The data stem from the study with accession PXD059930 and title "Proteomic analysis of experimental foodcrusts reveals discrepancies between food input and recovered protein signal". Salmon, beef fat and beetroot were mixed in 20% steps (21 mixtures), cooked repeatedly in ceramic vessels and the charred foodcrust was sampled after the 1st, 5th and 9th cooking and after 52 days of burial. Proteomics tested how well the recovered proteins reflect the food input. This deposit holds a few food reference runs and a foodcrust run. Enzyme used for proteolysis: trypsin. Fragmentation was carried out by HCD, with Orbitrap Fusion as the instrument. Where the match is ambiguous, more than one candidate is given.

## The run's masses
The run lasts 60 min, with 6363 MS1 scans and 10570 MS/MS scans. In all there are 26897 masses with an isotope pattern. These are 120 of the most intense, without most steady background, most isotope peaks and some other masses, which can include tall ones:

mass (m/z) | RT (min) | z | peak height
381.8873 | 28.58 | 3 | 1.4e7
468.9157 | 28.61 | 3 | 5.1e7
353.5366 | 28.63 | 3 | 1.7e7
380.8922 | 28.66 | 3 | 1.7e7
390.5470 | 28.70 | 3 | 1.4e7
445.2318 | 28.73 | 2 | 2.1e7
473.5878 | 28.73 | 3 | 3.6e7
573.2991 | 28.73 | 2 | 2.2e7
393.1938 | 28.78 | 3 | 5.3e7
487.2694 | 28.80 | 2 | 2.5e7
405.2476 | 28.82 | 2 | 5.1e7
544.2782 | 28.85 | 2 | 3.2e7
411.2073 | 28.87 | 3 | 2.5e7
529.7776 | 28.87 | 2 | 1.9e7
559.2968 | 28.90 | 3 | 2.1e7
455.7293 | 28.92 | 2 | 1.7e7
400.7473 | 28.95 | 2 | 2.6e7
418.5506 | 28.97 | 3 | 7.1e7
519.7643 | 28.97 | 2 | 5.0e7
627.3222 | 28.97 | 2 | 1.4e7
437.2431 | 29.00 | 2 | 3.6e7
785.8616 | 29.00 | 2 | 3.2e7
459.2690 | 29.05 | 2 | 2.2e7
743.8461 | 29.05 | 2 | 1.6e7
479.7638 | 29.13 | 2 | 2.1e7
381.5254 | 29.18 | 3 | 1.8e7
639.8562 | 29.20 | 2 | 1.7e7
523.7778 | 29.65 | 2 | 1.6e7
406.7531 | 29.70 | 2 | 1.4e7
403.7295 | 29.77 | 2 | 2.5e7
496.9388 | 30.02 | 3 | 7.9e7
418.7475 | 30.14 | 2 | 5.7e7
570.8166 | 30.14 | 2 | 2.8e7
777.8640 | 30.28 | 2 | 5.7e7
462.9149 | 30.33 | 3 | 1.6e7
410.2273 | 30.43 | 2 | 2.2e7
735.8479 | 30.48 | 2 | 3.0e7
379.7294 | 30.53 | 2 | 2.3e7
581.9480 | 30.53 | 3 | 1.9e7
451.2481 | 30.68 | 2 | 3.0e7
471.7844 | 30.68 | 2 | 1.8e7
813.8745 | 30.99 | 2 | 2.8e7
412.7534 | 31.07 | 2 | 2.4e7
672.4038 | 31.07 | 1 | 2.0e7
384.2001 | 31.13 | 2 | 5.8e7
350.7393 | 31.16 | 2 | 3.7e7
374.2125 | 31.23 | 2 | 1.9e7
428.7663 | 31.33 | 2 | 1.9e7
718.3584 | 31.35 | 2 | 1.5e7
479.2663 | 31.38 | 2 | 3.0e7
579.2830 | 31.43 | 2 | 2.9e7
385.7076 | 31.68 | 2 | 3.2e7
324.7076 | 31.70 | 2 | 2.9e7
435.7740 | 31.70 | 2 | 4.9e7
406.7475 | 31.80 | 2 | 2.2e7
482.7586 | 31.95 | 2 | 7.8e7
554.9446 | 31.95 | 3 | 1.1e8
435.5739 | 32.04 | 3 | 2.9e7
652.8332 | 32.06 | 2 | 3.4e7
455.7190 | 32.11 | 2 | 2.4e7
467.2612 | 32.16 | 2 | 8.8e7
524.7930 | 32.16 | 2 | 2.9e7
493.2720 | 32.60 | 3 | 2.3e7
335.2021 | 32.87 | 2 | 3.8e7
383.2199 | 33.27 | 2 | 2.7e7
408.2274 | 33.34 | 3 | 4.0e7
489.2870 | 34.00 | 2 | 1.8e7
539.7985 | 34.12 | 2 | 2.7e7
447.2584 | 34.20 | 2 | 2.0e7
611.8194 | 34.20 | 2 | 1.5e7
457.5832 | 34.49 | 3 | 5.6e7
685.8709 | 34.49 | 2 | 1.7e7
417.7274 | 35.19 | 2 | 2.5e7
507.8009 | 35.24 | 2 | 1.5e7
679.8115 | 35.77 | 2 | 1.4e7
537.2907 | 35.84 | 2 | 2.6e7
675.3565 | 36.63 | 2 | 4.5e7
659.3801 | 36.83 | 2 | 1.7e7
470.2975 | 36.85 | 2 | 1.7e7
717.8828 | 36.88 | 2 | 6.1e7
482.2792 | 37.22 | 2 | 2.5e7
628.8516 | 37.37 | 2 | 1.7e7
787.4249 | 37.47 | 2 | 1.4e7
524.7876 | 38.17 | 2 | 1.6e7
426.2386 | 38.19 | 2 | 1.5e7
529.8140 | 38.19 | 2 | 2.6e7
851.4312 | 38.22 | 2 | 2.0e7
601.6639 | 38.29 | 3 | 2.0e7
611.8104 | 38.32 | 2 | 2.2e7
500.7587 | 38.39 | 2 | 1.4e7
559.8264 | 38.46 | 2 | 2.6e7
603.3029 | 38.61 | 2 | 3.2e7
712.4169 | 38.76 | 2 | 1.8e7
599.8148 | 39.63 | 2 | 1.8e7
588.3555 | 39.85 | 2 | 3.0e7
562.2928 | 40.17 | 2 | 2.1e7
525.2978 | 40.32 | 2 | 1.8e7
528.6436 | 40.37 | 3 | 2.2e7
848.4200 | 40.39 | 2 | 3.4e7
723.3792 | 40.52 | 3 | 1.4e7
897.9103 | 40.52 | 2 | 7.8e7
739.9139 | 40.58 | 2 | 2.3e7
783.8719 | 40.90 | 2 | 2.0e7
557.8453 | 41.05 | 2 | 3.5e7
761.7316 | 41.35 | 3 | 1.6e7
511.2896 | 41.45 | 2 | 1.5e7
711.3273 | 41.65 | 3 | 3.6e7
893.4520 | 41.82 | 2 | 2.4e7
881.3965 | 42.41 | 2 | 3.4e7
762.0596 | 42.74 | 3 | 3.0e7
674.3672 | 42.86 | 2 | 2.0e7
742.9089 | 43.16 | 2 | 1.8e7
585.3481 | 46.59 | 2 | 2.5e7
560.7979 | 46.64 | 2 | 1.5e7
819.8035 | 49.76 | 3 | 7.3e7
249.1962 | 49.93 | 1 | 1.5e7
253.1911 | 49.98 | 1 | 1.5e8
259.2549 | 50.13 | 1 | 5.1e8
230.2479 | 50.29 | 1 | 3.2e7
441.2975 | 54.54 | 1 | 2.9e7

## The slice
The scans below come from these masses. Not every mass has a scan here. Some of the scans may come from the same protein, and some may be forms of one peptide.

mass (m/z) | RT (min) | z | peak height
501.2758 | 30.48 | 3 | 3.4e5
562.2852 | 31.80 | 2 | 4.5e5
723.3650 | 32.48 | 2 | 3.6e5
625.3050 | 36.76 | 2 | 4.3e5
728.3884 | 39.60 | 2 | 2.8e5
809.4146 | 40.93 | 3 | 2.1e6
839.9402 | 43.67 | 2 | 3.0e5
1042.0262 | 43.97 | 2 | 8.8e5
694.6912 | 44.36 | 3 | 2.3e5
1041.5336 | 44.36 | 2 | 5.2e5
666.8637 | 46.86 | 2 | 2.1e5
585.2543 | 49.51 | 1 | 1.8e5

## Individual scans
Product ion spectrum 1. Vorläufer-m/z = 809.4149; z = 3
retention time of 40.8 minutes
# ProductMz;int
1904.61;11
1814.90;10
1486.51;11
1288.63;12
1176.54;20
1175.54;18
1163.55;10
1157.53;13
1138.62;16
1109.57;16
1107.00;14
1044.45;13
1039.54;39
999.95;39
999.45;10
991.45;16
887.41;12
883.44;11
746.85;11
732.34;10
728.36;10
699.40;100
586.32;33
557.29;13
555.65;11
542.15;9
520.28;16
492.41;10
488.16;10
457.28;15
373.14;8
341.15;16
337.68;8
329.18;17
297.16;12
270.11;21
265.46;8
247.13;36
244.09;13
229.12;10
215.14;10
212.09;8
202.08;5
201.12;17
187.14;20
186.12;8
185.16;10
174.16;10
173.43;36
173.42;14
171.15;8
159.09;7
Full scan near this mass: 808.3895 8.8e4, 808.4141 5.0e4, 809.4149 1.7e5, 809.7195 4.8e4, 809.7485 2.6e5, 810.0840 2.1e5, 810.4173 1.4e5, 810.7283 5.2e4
Sequences that fit:
  SGAKLEIPDGAVIADKEIN[Deamidated]GAEDL 85%
Protein: UTP--glucose-1-phosphate uridylyltransferase (BVRB_4g096640, A0A0J8BDJ4)
Annotation:
229.12	y2-H2O
244.09	DGA internal
247.13	y2
270.11	PDG internal
341.15	PDGA internal
373.14	N[Deamidated]GAE internal
457.28	b5
520.28	b11++
586.32	b6
699.40	b7
732.34	y7
1039.54	b11
1138.62	b12
1157.53	y11-H2O
1175.54	y11
1176.54	y11 13C
1288.63	y12

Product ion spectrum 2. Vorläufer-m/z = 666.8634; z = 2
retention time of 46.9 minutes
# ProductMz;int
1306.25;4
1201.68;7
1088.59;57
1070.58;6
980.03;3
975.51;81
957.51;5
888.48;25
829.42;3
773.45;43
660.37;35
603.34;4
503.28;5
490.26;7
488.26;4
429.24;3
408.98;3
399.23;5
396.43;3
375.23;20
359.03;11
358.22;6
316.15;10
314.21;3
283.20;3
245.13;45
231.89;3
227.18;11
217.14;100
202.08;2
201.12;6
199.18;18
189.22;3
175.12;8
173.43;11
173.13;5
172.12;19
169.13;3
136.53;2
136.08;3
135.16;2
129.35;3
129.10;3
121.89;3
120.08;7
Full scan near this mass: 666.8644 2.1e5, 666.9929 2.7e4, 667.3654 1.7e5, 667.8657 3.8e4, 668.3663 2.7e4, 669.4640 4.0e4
Sequences that fit:
  MLLSDLGLDLSR 98%
Protein: ACT domain-containing protein (BVRB_3g050790, A0A0J8CS77)
Annotation:
173.13	LS-CO internal
175.12	y1
199.18	LL-CO internal
201.12	LS internal
217.14	a2
227.18	LL internal
245.13	b2
314.21	LLS internal
316.15	LSD internal
358.22	b3
375.23	y3
399.23	DLGL internal
429.24	LLSD internal
488.26	y9++
490.26	y4
603.34	y5
660.37	y6
773.45	y7
888.48	y8
957.51	y9-H2O
975.51	y9
1070.58	y10-H2O
1088.59	y10
1201.68	y11

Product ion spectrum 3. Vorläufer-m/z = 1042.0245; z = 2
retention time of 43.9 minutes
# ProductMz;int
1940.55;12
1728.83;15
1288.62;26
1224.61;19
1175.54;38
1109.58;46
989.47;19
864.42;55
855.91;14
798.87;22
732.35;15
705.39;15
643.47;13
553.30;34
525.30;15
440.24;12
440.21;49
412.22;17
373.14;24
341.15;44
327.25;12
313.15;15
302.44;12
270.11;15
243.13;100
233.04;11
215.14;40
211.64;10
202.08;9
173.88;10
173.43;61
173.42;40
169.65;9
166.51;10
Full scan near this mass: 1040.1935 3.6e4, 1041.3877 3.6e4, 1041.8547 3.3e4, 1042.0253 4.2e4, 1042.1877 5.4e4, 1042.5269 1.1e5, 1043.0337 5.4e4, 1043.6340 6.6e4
Compared with scan 1, this peptide measures about 343.19 Da lighter. Shared peaks include scan 1's y11 and y12. Moved by the same mass: that scan's b6 to 243.13 (b2 here).
Sequences that fit:
  LEIPDGAVIADKEIN[Deamidated]GAEDL 80%
Protein: UTP--glucose-1-phosphate uridylyltransferase (BVRB_4g096640, A0A0J8BDJ4), if the peptide is right
Annotation:
215.14	a2
243.13	b2
270.11	PDG internal
341.15	PDGA internal
373.14	N[Deamidated]GAE internal
440.21	PDGAV internal
553.30	PDGAVI internal
855.91	y17-NH3++
864.42	y17++
989.47	y9
1175.54	y11
1288.62	y12

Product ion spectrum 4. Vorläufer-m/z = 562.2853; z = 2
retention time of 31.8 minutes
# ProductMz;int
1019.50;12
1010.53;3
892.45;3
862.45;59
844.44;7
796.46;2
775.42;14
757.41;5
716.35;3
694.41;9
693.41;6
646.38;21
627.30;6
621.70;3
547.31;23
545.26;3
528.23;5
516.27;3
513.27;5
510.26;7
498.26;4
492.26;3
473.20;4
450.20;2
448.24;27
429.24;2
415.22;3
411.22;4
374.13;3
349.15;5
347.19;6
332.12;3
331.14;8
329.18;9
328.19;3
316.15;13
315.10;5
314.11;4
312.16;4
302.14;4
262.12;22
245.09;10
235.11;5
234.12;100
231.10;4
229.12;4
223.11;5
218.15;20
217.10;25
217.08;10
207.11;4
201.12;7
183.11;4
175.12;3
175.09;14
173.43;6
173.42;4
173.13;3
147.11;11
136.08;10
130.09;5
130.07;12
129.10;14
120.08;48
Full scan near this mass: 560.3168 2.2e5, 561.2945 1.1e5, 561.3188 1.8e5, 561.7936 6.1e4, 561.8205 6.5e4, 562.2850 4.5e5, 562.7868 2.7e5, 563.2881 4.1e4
Sequences that fit:
  NFSEVVTEAK 99%
Protein: ACT domain-containing protein (BVRB_3g050790, A0A0J8CS77)
Annotation:
120.08	Imm-F
129.10	y1-H2O
130.09	y1-NH3
147.11	y1
201.12	y2-NH3
207.11	FS-CO internal
217.08	SE internal
217.10	FS-H2O internal
218.15	y2
229.12	EV internal
231.10	TE internal
234.12	a2
235.11	FS internal
245.09	b2-NH3
262.12	b2
302.14	TEA internal
316.15	SEV internal
328.19	EVV internal
329.18	y3-H2O
331.14	b3-H2O
332.12	b3-NH3
347.19	y3
349.15	b3
415.22	SEVV internal
429.24	EVVT internal
448.24	y4
547.31	y5
646.38	y6
757.41	y7-H2O
775.42	y7
844.44	y8-H2O
862.45	y8

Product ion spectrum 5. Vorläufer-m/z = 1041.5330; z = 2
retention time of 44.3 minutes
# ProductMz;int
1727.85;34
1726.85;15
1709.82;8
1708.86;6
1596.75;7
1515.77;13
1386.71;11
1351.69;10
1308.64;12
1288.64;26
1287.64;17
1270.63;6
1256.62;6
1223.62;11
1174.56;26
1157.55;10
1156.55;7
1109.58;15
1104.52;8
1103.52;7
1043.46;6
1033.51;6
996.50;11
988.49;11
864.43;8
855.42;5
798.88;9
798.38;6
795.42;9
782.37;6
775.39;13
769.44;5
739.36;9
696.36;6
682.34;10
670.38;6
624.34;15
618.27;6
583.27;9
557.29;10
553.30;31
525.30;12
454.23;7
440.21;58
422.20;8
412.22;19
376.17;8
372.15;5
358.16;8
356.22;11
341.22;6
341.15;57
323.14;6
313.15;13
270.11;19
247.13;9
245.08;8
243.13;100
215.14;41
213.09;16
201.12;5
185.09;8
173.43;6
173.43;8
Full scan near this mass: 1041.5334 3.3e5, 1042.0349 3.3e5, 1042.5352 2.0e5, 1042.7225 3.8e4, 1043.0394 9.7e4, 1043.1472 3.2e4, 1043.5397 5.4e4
Sequences that fit:
  LEIPDGAVIADKEINGAEDL 99%
Protein: UTP--glucose-1-phosphate uridylyltransferase (BVRB_4g096640, A0A0J8BDJ4)
Annotation:
215.14	a2
243.13	b2
247.13	y2
270.11	PDG internal
341.15	PDGA internal
341.22	GAVI internal
356.22	b3
358.16	y3-H2O
372.15	NGAE internal
376.17	y3
440.21	PDGAV internal
553.30	PDGAVI internal
618.27	y6
696.36	b7
795.42	b8
855.42	y17-NH3++
988.49	y9
1103.52	y10
1104.52	y10 13C
1156.55	y11-H2O
1174.56	y11
1287.64	y12
1288.64	y12 13C
1386.71	y13
1709.82	y17-NH3
1726.85	y17

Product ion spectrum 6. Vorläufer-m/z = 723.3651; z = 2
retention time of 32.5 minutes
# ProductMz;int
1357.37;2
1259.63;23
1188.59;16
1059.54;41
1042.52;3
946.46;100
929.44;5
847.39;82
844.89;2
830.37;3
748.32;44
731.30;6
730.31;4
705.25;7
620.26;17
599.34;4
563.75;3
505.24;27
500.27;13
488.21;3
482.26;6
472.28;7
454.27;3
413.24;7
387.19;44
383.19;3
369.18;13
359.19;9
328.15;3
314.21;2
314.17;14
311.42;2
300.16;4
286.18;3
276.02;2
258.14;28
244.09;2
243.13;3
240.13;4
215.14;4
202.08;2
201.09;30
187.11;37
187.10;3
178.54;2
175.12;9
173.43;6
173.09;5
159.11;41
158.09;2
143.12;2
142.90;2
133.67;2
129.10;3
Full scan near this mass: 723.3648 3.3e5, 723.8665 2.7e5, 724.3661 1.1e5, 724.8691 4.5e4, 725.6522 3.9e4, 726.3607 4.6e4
Sequences that fit:
  SVAEIVVQDNSER 99%
Protein: ACT domain-containing protein (BVRB_3g050790, A0A0J8CS77)
Annotation:
158.09	y1-NH3
159.11	a2
173.09	AE-CO internal
175.12	y1
187.11	b2
201.09	AE internal
215.14	EI-CO internal
240.13	b3-H2O
243.13	EI internal
244.09	QD internal
258.14	b3
300.16	VAE internal
314.17	AEI internal
359.19	a4
369.18	b4-H2O
387.19	b4
413.24	VAEI internal
472.28	a5
482.26	b5-H2O
488.21	y4-NH3
500.27	b5
505.24	y4
599.34	b6
620.26	y5
730.31	y6-H2O
731.30	y6-NH3
748.32	y6
847.39	y7
929.44	y8-NH3
946.46	y8
1042.52	y9-NH3
1059.54	y9
1188.59	y10
1259.63	y11

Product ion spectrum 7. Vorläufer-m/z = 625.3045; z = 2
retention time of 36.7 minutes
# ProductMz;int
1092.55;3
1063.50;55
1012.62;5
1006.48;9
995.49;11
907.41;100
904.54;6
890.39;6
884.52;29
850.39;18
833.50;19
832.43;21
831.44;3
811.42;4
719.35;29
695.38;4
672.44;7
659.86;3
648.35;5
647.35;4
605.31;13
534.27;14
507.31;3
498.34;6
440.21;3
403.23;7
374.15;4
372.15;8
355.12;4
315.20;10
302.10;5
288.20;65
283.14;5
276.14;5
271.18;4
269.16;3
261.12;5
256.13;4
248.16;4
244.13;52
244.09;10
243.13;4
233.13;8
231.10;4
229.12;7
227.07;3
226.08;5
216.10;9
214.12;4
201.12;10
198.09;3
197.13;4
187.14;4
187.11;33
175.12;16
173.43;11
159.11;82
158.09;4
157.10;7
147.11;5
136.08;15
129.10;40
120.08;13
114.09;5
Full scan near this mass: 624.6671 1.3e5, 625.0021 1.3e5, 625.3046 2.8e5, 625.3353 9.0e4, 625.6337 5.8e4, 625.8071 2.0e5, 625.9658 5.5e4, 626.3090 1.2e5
Sequences that fit:
  SVGVGMNAMDLR 99%
Protein: Chaperonin CPN60-2, mitochondrial (BVRB_002330, A0A0J8B7Z9)
Annotation:
129.10	VG-CO internal
157.10	VG internal
158.09	y1-NH3
159.11	a2
175.12	y1
187.11	b2
201.12	DL-CO internal
214.12	GVG internal
229.12	DL internal
244.13	b3
271.18	y2-NH3
288.20	y2
374.15	GMNA internal
403.23	y3
534.27	y4
605.31	y5
719.35	y6
850.39	y7
890.39	y8-NH3
907.41	y8
1006.48	y9
1063.50	y10

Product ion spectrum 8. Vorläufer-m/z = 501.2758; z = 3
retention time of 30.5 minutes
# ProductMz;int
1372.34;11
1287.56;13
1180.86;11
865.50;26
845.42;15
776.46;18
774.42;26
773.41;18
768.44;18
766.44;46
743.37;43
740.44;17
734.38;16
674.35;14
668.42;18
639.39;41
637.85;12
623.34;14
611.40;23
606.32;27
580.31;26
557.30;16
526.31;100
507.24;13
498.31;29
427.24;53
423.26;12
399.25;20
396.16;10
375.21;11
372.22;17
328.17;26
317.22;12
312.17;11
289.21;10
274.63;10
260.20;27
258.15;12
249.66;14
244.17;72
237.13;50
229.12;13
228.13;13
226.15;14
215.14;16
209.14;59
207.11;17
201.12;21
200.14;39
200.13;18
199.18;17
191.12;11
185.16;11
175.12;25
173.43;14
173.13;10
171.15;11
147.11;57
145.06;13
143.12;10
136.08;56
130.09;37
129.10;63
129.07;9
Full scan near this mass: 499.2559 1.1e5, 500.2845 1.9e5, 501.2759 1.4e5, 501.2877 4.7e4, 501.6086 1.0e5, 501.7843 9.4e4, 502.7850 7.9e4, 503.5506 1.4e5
Sequences that fit:
  GRNVVIEQSFGAPK 99%
Protein: Chaperonin CPN60-2, mitochondrial (BVRB_002330, A0A0J8B7Z9)
Annotation:
129.10	y1-H2O
130.09	y1-NH3
147.11	y1
226.15	y2-H2O
244.17	y2
328.17	b3
372.22	y4
399.25	a4
427.24	b4
498.31	a5
526.31	b5
606.32	y6
611.40	a6
639.39	b6
734.38	y7
740.44	a7
768.44	b7
845.42	y8-H2O

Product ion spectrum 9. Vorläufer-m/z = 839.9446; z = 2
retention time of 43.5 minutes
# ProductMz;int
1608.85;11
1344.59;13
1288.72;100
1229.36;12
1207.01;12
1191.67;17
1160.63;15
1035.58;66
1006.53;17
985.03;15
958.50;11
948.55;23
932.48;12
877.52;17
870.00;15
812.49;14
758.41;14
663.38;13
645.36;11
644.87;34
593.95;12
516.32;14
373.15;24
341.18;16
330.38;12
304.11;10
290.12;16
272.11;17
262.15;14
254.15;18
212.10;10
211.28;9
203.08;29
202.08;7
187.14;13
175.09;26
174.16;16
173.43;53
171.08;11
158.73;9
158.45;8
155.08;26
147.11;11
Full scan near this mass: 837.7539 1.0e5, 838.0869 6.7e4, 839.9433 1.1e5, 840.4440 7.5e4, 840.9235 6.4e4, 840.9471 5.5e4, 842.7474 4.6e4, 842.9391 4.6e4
Sequences that fit:
  MASTPGVSATLFNALAK 99%
Protein: ACT domain-containing protein (BVRB_3g050790, A0A0J8CS77)
Annotation:
147.11	y1
155.08	PG internal
175.09	a2
203.08	b2
254.15	PGV internal
272.11	b3-H2O
290.12	b3
341.18	PGVS internal
373.15	b4-H2O
516.32	y5
644.87	y13++
663.38	y6
877.52	y8
948.55	y9
1035.58	y10
1191.67	y12
1288.72	y13

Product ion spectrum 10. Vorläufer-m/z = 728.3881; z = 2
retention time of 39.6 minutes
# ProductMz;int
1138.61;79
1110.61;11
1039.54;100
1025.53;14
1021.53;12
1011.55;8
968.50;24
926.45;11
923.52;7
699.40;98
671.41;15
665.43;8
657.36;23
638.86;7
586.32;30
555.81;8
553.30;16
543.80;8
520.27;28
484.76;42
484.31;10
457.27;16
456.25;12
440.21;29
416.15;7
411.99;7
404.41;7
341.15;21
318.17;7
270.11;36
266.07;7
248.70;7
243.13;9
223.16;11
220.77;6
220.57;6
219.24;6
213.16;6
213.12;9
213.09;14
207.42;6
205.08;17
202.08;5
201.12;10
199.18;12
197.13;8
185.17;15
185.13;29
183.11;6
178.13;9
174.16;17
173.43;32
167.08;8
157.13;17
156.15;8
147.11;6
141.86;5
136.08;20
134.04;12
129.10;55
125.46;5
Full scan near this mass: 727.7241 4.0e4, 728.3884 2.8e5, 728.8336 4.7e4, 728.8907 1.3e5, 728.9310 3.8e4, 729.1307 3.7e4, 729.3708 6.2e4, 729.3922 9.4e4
Against scan 1, the neutral mass is about 970.46 Da lighter. Shared peaks include scan 1's b5, b6, b7, b11, b11++ and b12. Shifted by that mass: scan 1's y11 to 205.08 (y2 here), y12 to 318.17 (y3 here).
Sequences that fit:
  SGAKLEIPDGAVIAD 99%
Protein: UTP--glucose-1-phosphate uridylyltransferase (BVRB_4g096640, A0A0J8BDJ4)
Annotation:
134.04	y1
157.13	IA-CO internal
185.13	IA internal
185.17	VI-CO internal
205.08	y2
213.09	PD internal
213.16	VI internal
243.13	LE internal
270.11	PDG internal
318.17	y3
341.15	PDGA internal
440.21	PDGAV internal
456.25	b9++
457.27	b5
484.31	KLEI internal
484.76	b10++
520.27	b11++
553.30	PDGAVI internal
586.32	b6
671.41	a7
699.40	b7
968.50	b10
1011.55	a11
1021.53	b11-H2O
1039.54	b11
1110.61	a12
1138.61	b12

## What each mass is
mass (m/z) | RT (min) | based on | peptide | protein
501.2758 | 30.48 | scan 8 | GRNVVIEQSFGAPK | Chaperonin CPN60-2, mitochondrial (A0A0J8B7Z9)
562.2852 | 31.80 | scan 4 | NFSEVVTEAK | ACT domain-containing protein (A0A0J8CS77)
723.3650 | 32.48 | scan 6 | SVAEIVVQDNSER | ACT domain-containing protein (A0A0J8CS77)
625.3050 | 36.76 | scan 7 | SVGVGMNAMDLR | Chaperonin CPN60-2, mitochondrial (A0A0J8B7Z9)
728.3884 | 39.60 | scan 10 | SGAKLEIPDGAVIAD | UTP--glucose-1-phosphate uridylyltransferase (A0A0J8BDJ4)
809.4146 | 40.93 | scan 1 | SGAKLEIPDGAVIADKEIN[Deamidated]GAEDL | UTP--glucose-1-phosphate uridylyltransferase (A0A0J8BDJ4)
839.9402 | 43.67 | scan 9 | MASTPGVSATLFNALAK | ACT domain-containing protein (A0A0J8CS77)
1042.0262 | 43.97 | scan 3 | LEIPDGAVIADKEIN[Deamidated]GAEDL (uncertain) | UTP--glucose-1-phosphate uridylyltransferase (A0A0J8BDJ4), if the peptide is right
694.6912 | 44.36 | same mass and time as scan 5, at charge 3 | LEIPDGAVIADKEINGAEDL | UTP--glucose-1-phosphate uridylyltransferase (A0A0J8BDJ4)
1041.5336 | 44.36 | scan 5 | LEIPDGAVIADKEINGAEDL | UTP--glucose-1-phosphate uridylyltransferase (A0A0J8BDJ4)
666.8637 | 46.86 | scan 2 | MLLSDLGLDLSR | ACT domain-containing protein (A0A0J8CS77)
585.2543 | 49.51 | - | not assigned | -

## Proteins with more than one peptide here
- Scans 1, 5 and 10: 3 peptides of UTP--glucose-1-phosphate uridylyltransferase (BVRB_4g096640, A0A0J8BDJ4). These scans cover residues 453-476 of its 476 residues. Scan 3 may belong here too.
- Scans 2, 4, 6 and 9: 4 peptides of ACT domain-containing protein (BVRB_3g050790, A0A0J8CS77). These scans cover residues 104-116, 495-511, 599-610 and 743-752 of its 913 residues.
- Scans 7 and 8: 2 peptides of Chaperonin CPN60-2, mitochondrial (BVRB_002330, A0A0J8B7Z9). These scans cover residues 63-76 and 134-145 of its 572 residues.